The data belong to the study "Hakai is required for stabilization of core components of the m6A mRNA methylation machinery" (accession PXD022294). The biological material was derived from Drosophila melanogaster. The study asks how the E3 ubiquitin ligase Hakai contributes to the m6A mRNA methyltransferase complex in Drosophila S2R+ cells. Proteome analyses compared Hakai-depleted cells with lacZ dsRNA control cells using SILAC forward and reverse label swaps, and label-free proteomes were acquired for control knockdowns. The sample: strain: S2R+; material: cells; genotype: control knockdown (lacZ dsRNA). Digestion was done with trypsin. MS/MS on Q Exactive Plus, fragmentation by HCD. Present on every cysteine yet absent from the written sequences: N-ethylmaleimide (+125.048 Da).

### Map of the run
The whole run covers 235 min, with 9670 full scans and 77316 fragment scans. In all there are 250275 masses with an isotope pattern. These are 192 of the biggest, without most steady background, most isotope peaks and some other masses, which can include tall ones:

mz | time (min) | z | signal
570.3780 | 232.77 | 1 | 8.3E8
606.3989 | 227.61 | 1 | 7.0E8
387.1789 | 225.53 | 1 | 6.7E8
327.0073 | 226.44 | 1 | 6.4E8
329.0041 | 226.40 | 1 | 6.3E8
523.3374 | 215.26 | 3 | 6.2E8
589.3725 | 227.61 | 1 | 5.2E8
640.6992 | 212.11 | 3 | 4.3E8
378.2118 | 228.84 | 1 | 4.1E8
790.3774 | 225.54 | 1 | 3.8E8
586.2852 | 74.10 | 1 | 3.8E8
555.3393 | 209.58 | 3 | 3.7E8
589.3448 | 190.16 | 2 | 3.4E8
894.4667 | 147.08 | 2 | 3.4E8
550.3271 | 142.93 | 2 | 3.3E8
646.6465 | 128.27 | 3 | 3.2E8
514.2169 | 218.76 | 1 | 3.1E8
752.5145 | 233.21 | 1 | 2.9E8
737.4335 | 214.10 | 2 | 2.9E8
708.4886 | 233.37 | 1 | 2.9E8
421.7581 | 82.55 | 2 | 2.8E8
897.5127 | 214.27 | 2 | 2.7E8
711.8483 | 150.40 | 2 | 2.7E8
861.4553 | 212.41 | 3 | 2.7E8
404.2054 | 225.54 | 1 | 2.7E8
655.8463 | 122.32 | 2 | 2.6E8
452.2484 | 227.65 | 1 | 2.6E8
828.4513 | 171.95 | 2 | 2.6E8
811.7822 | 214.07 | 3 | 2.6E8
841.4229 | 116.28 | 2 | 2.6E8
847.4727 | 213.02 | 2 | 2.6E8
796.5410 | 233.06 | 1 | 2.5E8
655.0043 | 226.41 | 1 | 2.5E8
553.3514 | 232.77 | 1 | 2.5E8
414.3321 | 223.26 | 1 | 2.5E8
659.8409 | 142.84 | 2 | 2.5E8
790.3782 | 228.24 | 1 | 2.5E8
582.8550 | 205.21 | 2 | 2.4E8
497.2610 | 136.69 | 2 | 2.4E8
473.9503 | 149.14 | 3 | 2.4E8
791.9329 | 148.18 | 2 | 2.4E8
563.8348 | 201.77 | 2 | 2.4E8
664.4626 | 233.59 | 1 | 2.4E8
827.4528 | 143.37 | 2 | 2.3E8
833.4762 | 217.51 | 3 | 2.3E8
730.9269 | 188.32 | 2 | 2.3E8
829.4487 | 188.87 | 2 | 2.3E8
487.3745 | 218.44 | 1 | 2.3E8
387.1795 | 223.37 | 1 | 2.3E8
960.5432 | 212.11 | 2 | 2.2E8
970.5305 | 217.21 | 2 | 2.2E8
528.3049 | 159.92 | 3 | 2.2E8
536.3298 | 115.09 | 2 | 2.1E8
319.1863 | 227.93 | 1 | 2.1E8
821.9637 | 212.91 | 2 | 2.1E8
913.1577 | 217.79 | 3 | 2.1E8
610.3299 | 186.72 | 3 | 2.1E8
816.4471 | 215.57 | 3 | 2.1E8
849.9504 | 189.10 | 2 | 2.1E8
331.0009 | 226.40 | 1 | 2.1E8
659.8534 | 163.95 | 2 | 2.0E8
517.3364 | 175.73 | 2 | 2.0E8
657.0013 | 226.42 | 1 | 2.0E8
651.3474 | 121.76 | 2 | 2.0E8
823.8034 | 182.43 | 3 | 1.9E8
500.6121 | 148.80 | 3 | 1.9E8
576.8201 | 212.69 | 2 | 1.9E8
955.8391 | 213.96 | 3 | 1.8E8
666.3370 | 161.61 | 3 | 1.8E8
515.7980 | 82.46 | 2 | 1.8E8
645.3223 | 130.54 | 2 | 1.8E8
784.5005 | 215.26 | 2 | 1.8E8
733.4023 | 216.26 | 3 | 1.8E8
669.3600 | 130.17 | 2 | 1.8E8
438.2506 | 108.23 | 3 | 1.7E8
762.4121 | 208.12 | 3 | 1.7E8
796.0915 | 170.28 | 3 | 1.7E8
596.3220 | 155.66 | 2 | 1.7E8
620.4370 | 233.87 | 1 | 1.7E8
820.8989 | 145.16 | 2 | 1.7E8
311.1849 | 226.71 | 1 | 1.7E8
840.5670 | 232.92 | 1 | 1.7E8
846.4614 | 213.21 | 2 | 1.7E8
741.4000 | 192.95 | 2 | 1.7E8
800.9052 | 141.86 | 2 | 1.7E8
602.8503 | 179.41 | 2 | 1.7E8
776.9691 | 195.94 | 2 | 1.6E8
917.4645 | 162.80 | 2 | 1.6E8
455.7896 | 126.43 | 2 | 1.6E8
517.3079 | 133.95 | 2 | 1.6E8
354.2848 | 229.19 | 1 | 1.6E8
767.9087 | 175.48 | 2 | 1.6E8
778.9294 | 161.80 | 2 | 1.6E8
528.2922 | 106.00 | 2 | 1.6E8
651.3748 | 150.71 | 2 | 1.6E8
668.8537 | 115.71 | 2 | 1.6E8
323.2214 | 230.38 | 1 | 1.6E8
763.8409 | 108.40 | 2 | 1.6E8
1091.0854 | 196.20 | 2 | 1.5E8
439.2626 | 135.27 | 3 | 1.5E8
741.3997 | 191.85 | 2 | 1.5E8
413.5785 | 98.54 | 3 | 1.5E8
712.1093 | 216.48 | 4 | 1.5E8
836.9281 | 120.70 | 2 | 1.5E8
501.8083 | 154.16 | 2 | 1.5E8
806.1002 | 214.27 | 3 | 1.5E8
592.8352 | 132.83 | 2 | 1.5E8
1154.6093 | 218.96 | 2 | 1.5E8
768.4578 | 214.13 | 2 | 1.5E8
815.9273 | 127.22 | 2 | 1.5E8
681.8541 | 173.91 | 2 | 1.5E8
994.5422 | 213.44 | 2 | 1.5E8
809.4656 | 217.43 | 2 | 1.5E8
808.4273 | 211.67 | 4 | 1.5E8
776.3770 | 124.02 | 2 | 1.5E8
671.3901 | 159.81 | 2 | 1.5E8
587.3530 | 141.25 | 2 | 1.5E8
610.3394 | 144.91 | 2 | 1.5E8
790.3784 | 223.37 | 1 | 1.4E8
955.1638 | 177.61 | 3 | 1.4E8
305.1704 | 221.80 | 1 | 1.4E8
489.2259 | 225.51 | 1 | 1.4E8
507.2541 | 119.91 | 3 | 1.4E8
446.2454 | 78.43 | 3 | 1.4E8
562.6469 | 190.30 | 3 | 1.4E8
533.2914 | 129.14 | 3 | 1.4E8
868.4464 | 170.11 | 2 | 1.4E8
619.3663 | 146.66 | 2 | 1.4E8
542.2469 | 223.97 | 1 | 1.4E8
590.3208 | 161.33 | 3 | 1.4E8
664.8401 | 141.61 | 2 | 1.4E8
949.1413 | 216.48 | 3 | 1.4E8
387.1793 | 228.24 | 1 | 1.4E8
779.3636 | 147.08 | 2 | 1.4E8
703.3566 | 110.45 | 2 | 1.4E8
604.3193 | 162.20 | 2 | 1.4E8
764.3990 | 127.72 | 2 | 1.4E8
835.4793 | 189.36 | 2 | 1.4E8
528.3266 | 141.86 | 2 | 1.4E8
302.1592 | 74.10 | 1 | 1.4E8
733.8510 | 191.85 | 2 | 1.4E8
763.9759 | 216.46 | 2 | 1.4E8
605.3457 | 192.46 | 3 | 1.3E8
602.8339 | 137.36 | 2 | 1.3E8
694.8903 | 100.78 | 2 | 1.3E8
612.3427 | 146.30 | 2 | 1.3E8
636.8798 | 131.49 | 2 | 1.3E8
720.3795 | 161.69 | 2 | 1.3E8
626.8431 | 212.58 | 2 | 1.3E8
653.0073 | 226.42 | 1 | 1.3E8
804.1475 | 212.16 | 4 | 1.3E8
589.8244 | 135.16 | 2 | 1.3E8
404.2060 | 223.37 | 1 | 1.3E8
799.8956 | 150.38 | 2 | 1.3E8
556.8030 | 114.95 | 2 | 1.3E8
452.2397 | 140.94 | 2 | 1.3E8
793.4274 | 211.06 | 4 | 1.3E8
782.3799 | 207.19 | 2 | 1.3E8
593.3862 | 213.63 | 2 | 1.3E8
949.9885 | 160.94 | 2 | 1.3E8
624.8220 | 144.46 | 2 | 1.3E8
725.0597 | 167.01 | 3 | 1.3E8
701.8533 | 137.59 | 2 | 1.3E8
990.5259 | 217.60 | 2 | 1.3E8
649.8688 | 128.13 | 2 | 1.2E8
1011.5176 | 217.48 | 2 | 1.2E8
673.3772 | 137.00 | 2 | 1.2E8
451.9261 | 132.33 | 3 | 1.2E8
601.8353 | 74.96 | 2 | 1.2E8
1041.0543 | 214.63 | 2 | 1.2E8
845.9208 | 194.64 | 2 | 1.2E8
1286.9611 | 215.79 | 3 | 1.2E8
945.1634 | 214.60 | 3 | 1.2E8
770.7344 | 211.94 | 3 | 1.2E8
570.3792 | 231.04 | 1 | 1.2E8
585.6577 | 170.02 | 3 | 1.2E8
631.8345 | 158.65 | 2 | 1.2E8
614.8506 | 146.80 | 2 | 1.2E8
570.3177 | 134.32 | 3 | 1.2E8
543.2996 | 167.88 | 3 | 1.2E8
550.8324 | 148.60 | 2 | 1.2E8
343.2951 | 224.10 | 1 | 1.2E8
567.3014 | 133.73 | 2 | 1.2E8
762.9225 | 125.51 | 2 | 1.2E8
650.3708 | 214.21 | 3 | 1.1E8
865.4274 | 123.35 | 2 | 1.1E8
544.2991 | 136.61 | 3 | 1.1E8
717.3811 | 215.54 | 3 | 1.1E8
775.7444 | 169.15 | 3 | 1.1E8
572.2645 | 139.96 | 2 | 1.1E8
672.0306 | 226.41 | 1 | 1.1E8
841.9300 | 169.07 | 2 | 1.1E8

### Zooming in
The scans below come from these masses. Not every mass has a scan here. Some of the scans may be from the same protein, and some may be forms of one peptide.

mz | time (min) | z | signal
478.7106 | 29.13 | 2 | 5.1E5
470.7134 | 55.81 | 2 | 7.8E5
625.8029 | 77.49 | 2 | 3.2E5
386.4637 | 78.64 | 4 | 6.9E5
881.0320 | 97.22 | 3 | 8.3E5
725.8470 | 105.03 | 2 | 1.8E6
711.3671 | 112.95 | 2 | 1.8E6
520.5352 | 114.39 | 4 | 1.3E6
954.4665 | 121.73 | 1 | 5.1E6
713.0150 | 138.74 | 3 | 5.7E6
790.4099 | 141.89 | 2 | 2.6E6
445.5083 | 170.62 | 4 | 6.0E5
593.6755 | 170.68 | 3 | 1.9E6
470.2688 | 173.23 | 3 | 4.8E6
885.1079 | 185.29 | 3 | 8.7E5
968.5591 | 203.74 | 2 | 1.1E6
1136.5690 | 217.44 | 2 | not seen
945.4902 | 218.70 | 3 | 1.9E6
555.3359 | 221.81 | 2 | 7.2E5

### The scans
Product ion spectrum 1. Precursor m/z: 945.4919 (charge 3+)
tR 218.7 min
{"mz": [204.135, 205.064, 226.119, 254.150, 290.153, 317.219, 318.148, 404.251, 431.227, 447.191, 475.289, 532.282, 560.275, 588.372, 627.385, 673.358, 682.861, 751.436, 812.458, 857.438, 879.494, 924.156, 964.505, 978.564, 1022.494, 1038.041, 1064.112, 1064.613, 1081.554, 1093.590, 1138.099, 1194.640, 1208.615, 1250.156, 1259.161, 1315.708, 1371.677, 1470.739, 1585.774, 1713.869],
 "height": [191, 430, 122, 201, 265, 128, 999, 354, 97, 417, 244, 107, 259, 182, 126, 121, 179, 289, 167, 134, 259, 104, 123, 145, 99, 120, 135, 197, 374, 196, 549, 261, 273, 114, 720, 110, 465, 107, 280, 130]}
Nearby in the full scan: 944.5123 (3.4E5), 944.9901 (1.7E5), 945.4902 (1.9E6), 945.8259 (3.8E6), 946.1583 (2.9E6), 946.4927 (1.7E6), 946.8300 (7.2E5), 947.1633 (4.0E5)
First choice: M[Oxidation]GIEILSFTIKDVYDDVQYLASLGK
Probability correct: 99%
Fragment assignments:
- 204.135: y2
- 205.064: b2
- 254.150: b3-CH4SO
- 290.153: a3
- 317.219: y3
- 318.148: b3
- 404.251: y4
- 447.191: b4
- 475.289: y5
- 532.282: a5
- 560.275: b5
- 588.372: y6
- 673.358: b6
- 682.861: b12++
- 751.436: y7
- 857.438: y15++
- 879.494: y8
- 924.156: p-CH4SO+++
- 964.505: y17++
- 978.564: y9
- 1038.041: y18++
- 1081.554: y19++
- 1093.590: y10
- 1138.099: y20++
- 1194.640: y21++
- 1208.615: y11
- 1250.156: y22-H2O++
- 1259.161: y22++
- 1315.708: y23++
- 1371.677: y12
- 1470.739: y13
- 1585.774: y14
- 1713.869: y15

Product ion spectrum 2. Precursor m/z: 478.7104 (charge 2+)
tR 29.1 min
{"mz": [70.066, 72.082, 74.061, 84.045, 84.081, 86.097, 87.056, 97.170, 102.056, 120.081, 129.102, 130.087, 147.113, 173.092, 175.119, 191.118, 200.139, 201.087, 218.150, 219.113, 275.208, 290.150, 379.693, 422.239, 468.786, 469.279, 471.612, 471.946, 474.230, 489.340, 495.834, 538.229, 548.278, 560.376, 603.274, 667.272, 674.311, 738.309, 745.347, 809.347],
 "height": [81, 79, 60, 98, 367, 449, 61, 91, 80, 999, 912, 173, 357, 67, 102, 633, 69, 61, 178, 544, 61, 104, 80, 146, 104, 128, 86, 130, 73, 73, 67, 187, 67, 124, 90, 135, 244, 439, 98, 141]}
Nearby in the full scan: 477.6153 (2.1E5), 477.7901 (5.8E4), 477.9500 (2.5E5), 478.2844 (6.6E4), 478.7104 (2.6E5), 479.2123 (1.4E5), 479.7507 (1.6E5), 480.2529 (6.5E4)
First choice: FAAESEM[Oxidation]R
Probability correct: 99%
Fragment assignments:
- 84.045: imm. E-H2O
- 102.056: imm. E
- 120.081: imm. F
- 173.092: int AE-CO
- 175.119: y1
- 191.118: a2
- 201.087: int AE
- 219.113: b2
- 290.150: b3
- 474.230: y4-CH4SO
- 538.229: y4
- 603.274: y5-CH4SO
- 667.272: y5
- 674.311: y6-CH4SO
- 738.309: y6
- 745.347: y7-CH4SO
- 809.347: y7

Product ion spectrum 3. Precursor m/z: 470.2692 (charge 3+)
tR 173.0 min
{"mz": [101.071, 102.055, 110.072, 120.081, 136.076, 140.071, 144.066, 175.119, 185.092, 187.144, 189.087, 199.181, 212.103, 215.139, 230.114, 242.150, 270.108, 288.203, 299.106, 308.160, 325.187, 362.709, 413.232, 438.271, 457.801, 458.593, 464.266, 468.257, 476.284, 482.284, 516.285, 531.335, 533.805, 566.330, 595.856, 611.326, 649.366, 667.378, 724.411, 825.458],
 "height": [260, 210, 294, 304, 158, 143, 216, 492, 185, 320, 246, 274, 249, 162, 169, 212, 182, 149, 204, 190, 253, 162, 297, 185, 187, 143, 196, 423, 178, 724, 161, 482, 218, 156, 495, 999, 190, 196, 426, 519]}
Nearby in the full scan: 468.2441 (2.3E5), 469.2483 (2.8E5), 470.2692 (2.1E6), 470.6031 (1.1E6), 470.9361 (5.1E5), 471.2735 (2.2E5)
First choice: QTILQTLEGHLR
Probability correct: 99%
Fragment assignments:
- 101.071: a1
- 102.055: imm. E
- 110.072: imm. H
- 175.119: y1
- 187.144: int TI-CO
- 212.103: b2-H2O
- 215.139: int TI
- 230.114: b2
- 242.150: int LQ
- 288.203: y2
- 325.187: b3-H2O
- 362.709: y6++
- 413.232: y7++
- 438.271: b4-H2O
- 464.266: p-H2O+++
- 468.257: y8-H2O++
- 482.284: y4
- 533.805: y9++
- 566.330: b5-H2O
- 611.326: y5
- 667.378: b6-H2O
- 724.411: y6
- 825.458: y7

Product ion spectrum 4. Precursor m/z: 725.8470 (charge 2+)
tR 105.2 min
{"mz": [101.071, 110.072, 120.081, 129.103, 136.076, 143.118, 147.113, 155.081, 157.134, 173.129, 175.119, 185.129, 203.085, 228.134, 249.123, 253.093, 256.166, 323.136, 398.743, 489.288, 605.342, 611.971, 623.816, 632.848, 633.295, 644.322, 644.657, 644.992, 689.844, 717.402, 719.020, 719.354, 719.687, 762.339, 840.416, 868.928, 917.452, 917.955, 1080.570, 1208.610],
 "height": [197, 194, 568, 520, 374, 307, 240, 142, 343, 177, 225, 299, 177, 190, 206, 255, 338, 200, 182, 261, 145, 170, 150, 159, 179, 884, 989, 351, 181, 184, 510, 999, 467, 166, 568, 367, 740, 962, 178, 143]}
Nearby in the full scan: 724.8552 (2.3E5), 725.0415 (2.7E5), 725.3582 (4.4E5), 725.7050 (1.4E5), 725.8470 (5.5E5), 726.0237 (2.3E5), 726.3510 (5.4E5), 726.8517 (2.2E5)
First choice: CKAEYEAELAAK
Probability correct: 60%
Close rivals: something unlisted (prob. 40%)
Fragment assignments:
- 129.103: y1-H2O
- 136.076: imm. Y
- 147.113: y1

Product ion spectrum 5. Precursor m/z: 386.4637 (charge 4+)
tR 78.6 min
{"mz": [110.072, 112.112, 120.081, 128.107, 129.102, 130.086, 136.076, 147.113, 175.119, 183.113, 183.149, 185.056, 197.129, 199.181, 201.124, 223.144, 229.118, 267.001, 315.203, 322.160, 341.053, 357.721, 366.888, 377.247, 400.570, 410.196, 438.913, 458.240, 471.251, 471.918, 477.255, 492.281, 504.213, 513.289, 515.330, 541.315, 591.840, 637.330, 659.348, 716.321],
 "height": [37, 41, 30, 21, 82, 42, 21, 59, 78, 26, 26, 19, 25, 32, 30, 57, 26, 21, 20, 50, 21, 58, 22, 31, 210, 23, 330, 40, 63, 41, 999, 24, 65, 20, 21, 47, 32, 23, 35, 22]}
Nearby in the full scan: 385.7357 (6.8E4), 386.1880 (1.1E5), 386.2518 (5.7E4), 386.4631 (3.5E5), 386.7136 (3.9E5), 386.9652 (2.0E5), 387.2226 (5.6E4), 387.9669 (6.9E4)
First choice: unidentified

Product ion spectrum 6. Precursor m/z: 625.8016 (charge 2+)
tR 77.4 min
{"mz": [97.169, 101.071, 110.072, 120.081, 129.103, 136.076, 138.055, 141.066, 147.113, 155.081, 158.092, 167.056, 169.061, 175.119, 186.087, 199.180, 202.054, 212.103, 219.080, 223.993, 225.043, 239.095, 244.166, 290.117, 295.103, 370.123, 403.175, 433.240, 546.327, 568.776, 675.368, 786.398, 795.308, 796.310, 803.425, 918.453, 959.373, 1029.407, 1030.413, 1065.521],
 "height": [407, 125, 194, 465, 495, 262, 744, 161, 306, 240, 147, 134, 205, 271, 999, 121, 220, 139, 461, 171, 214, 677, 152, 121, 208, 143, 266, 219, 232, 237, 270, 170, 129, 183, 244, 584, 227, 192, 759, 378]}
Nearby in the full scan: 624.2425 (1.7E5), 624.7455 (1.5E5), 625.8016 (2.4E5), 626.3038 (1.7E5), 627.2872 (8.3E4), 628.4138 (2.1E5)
First choice: ANFDQEINTAK
Probability correct: 99%
Fragment assignments:
- 101.071: imm. Q
- 120.081: imm. F
- 129.103: y1-H2O
- 147.113: y1
- 158.092: a2
- 169.061: b2-NH3
- 186.087: b2
- 433.240: y4
- 546.327: y5
- 675.368: y6
- 786.398: y7-NH3
- 803.425: y7
- 918.453: y8
- 1065.521: y9

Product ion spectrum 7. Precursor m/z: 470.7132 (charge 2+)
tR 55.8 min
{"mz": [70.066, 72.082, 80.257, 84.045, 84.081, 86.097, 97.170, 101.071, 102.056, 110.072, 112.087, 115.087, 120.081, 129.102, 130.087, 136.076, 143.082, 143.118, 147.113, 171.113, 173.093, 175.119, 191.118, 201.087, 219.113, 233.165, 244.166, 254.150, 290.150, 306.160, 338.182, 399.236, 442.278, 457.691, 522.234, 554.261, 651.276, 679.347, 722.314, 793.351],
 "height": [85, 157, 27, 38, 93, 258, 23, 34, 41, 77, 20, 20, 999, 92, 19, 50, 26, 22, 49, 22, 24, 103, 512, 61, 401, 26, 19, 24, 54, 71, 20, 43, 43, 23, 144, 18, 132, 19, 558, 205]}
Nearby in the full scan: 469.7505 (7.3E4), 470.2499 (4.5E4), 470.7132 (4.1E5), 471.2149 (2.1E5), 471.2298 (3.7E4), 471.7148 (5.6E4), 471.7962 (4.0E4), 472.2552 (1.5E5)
Compared with scan 2, this peptide measures about 15.99 Da lighter. The peaks in common include scan 2's b2, b3 and y1. Moved by the same mass: scan 2's y4 to 522.234, y5 to 651.276, y6 to 722.314, y7 to 793.351.
First choice: FAAESEMR
Probability correct: 99%
Fragment assignments:
- 84.045: imm. E-H2O
- 102.056: imm. E
- 112.087: imm. R-NH3
- 115.087: int AA-CO
- 120.081: imm. F
- 143.082: int AA
- 173.093: int AE-CO
- 175.119: y1
- 191.118: a2
- 201.087: int AE
- 219.113: b2
- 290.150: b3
- 306.160: y2
- 522.234: y4
- 651.276: y5
- 722.314: y6
- 793.351: y7

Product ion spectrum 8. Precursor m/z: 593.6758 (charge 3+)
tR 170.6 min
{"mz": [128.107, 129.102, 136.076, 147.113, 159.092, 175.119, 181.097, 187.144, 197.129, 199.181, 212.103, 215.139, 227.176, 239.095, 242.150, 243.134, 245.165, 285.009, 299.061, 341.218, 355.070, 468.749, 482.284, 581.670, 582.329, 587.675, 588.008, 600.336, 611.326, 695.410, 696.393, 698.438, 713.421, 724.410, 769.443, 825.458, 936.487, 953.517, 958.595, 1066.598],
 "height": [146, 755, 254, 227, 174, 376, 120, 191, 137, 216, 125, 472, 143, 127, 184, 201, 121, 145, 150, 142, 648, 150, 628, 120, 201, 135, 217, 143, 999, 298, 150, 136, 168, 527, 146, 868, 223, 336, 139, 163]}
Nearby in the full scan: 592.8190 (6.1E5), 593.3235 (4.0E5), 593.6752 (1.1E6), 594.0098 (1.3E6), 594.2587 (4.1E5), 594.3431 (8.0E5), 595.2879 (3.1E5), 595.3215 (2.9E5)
Relative to scan 3, this peptide measures about 370.22 Da heavier. The peaks in common include that scan's y1, y4, y5, y6 and y7. Moved by the same mass: that scan's b2 to 600.336 (b5 here).
First choice: EIKQTILQTLEGHLR
Probability correct: 99%
Fragment assignments:
- 175.119: y1
- 199.181: int IL-CO
- 215.139: a2
- 227.176: int IL
- 242.150: int LQ
- 243.134: b2
- 468.749: y8-NH3++
- 482.284: y4
- 582.329: b5-H2O
- 587.675: p-H2O+++
- 588.008: p-H2O+++ isotope
- 600.336: b5
- 611.326: y5
- 695.410: b6-H2O
- 696.393: b6-NH3
- 713.421: b6
- 724.410: y6
- 825.458: y7
- 936.487: y8-NH3
- 953.517: y8
- 1066.598: y9

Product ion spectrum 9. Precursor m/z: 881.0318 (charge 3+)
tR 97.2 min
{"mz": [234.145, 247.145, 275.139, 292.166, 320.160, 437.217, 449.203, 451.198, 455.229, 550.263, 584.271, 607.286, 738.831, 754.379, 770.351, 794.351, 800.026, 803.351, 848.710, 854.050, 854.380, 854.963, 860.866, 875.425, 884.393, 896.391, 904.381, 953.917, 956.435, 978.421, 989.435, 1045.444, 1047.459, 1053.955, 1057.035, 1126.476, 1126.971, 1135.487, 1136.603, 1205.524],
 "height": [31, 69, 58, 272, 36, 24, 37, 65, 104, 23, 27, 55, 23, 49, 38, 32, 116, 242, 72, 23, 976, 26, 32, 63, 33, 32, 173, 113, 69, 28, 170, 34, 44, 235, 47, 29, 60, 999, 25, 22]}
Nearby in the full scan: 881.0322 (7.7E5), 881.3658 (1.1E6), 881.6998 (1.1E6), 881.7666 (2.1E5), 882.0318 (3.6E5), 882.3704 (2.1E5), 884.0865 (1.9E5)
First choice: no peptide assigned

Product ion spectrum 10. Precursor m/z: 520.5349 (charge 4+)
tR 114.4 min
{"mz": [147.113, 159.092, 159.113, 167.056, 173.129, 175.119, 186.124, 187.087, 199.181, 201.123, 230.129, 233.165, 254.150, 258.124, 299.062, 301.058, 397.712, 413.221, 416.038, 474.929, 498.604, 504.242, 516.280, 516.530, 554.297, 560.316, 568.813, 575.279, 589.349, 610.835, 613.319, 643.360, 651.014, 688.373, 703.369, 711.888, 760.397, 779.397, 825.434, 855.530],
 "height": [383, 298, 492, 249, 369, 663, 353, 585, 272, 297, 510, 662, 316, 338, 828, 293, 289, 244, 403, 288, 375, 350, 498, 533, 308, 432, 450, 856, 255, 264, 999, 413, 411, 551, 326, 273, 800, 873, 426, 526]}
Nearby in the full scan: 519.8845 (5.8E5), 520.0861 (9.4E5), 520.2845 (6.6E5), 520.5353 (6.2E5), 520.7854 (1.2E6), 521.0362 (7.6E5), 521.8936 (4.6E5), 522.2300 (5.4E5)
First choice: KIGSAEAHAIELVGKAEAER
Probability correct: 99%
Fragment assignments:
- 175.119: y1
- 397.712: b8++
- 474.929: y13+++
- 498.604: y14+++
- 504.242: y4
- 516.280: p-NH3++++
- 516.530: p-NH3++++ isotope
- 554.297: b11++
- 575.279: y5
- 610.835: b12++
- 613.319: y18+++
- 643.360: y12++
- 651.014: y19+++
- 703.369: y6
- 711.888: y13++
- 760.397: y7

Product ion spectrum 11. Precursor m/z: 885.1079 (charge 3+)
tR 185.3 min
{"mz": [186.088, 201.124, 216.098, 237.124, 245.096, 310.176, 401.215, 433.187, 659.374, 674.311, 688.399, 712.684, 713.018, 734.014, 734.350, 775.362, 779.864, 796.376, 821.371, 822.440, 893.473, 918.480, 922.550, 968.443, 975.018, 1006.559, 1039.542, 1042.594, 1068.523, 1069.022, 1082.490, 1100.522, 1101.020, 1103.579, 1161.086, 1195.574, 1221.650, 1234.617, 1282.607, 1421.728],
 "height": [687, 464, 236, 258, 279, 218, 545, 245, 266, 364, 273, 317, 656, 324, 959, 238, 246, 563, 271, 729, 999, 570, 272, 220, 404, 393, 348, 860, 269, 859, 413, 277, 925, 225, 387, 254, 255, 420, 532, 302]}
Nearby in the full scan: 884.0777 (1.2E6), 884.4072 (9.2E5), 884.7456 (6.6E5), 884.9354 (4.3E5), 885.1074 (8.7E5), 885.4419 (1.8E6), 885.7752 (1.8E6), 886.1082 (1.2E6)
First choice: ANFDQEINTAKAESQLAYELQAAK
Probability correct: 99%
Fragment assignments:
- 186.088: b2
- 201.124: y2-NH3
- 659.374: y6
- 822.440: y7
- 893.473: y8
- 918.480: y17++
- 975.018: y18++
- 1006.559: y9
- 1039.542: y19++
- 1103.579: y20++
- 1161.086: y21++
- 1221.650: y11
- 1234.617: y22++
- 1421.728: y13

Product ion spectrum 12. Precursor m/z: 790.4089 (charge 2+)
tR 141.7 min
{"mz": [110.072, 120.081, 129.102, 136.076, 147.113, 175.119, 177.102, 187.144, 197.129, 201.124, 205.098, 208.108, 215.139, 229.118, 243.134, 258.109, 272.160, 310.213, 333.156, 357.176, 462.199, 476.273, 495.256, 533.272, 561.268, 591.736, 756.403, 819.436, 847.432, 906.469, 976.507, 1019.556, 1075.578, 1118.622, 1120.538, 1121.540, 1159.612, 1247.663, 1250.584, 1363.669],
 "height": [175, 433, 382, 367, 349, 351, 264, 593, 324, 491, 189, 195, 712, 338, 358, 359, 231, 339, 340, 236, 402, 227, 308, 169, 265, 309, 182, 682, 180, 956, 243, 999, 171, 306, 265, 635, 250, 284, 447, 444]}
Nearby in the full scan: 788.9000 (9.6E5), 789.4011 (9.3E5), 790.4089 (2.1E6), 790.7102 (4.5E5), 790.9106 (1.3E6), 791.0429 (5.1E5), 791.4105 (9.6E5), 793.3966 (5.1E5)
First choice: GFQEVISPNIYNAK
Probability correct: 99%
Fragment assignments:
- 120.081: imm. F
- 129.102: y1-H2O
- 136.076: imm. Y
- 147.113: y1
- 177.102: a2
- 201.124: y2-NH3
- 205.098: b2
- 229.118: int EV
- 258.109: int QE
- 333.156: b3
- 357.176: int QEV
- 462.199: b4
- 495.256: y4
- 533.272: a5
- 561.268: b5
- 819.436: y7
- 906.469: y8
- 1019.556: y9
- 1118.622: y10
- 1247.663: y11

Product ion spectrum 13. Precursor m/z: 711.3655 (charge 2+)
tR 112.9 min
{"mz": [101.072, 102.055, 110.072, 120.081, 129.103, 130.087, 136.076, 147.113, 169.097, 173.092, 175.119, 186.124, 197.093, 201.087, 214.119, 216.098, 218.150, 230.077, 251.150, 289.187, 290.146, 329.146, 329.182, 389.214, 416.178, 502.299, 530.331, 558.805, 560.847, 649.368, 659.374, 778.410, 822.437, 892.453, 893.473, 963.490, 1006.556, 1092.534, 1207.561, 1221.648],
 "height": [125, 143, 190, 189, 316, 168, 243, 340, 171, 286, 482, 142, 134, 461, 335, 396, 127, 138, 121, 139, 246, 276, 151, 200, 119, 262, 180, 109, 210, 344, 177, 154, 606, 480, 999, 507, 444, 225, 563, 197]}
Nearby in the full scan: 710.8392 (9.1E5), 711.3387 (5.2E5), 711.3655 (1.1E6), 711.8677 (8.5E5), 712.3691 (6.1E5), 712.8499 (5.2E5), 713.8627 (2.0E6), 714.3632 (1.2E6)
Relative to scan 11, this peptide measures about 1231.59 Da lighter. The peaks in common include that scan's y6, y7, y8, y9 and y11.
First choice: AESQLAYELQAAK
Probability correct: 99%
Fragment assignments:
- 101.072: imm. Q
- 102.055: imm. E
- 129.103: y1-H2O
- 130.087: y1-NH3
- 136.076: imm. Y
- 147.113: y1
- 173.092: a2
- 201.087: b2
- 216.098: int SQ
- 218.150: y2
- 289.187: y3
- 329.182: int SQL
- 416.178: b4
- 530.331: y5
- 558.805: y10-H2O++
- 659.374: y6
- 822.437: y7
- 893.473: y8
- 1006.556: y9
- 1221.648: y11
Likely interfering peptide: VNDEANEFLVDR (2+, m/z 710.84): y1 175.119, b2 214.119, y2 290.146, b3 329.146, y3 389.214, y4 502.299, y5 649.368, y6 778.410, y7 892.453, y8 963.490, y9 1092.534, y10 1207.561

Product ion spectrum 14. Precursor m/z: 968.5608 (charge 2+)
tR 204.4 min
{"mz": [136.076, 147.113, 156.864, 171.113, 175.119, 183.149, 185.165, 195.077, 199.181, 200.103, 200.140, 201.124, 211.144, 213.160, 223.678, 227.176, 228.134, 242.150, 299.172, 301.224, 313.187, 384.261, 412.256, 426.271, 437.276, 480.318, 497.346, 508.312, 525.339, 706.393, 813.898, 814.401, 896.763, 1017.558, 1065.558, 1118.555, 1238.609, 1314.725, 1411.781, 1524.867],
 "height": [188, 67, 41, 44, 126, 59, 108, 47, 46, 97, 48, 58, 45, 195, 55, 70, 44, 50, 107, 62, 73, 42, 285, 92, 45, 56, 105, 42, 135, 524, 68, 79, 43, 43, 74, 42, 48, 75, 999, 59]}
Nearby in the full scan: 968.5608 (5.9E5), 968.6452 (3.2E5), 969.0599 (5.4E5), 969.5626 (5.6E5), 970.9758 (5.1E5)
First choice: LVAQLPPSINALTGVDLSK
Probability correct: 90%
Fragment assignments:
- 147.113: y1
- 171.113: int VA
- 183.149: int LP-CO
- 185.165: a2
- 200.103: int AQ
- 200.140: int IN-CO
- 201.124: int SI
- 211.144: int LP
- 213.160: b2
- 228.134: int IN
- 242.150: int QL
- 299.172: int VAQ
- 313.187: int AQL
- 384.261: a4
- 412.256: b4
- 497.346: a5
- 508.312: b5-NH3
- 525.339: b5
- 706.393: y14++
- 1017.558: y10
- 1314.725: y13
- 1411.781: y14
- 1524.867: y15

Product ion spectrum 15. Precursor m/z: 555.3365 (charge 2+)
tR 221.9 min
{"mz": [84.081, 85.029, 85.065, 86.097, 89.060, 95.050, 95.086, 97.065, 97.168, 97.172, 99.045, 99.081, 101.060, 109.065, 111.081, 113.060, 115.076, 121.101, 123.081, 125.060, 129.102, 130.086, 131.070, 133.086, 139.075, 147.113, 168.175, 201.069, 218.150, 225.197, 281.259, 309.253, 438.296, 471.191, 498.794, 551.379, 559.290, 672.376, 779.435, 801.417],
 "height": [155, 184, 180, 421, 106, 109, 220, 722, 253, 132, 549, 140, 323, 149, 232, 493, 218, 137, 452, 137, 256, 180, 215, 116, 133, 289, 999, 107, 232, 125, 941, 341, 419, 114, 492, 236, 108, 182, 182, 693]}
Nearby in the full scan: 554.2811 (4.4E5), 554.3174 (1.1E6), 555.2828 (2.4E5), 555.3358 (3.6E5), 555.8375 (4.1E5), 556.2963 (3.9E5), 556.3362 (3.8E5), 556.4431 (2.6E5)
First choice: RVPPVETIAK
Probability correct: 55%
Close rivals: something unlisted (prob. 45%)
Fragment assignments:
- 84.081: imm. K-NH3
- 86.097: imm. L/I
- 129.102: y1-H2O
- 130.086: y1-NH3
- 147.113: y1
- 218.150: y2
- 779.435: b7

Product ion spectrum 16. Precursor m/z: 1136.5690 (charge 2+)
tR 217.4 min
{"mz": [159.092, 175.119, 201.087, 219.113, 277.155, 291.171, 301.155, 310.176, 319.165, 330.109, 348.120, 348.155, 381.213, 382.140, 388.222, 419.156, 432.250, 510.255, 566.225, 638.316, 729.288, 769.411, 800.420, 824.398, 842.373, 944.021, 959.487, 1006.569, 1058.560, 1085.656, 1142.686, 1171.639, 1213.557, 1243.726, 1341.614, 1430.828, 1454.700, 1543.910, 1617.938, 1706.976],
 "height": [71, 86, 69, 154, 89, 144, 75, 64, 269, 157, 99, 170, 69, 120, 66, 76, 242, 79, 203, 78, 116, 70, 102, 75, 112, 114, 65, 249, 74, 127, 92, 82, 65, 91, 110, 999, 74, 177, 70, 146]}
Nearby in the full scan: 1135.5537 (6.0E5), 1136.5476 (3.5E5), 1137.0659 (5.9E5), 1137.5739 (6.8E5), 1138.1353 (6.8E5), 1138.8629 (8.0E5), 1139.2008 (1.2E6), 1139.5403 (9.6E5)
First choice: no confident match

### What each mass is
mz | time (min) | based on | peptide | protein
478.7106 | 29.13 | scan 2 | FAAESEM[Oxidation]R | Mcm2
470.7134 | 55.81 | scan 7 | FAAESEMR | Mcm2
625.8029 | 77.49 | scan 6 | ANFDQEINTAK | Flo2
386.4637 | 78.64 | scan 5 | unassigned | -
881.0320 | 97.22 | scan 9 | unassigned | -
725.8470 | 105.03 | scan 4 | CKAEYEAELAAK (uncertain) | ThrRS, if the peptide is right
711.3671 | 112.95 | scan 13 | AESQLAYELQAAK | Flo2
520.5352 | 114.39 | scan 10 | KIGSAEAHAIELVGKAEAER | Flo2
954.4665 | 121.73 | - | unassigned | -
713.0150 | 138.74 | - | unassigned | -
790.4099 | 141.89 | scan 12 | GFQEVISPNIYNAK | ThrRS
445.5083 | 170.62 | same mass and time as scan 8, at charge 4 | EIKQTILQTLEGHLR | Flo2
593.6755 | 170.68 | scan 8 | EIKQTILQTLEGHLR | Flo2
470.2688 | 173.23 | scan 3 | QTILQTLEGHLR | Flo2
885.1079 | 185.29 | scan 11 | ANFDQEINTAKAESQLAYELQAAK | Flo2
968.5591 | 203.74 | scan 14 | LVAQLPPSINALTGVDLSK | Flo2
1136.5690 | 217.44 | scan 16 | unassigned | -
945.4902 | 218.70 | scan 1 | M[Oxidation]GIEILSFTIKDVYDDVQYLASLGK | Flo2
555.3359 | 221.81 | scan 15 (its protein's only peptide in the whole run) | RVPPVETIAK (uncertain) | pre-mod(mdg4)-V, if the peptide is right (rests on one peptide)

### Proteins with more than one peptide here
- Scans 1, 3, 6, 8, 10, 11, 13 and 14: 8 peptides of Flotillin-2 (Flo2, O61492). These scans cover residues 111-125, 158-182, 237-260, 334-353 and 410-428 of its 438 residues.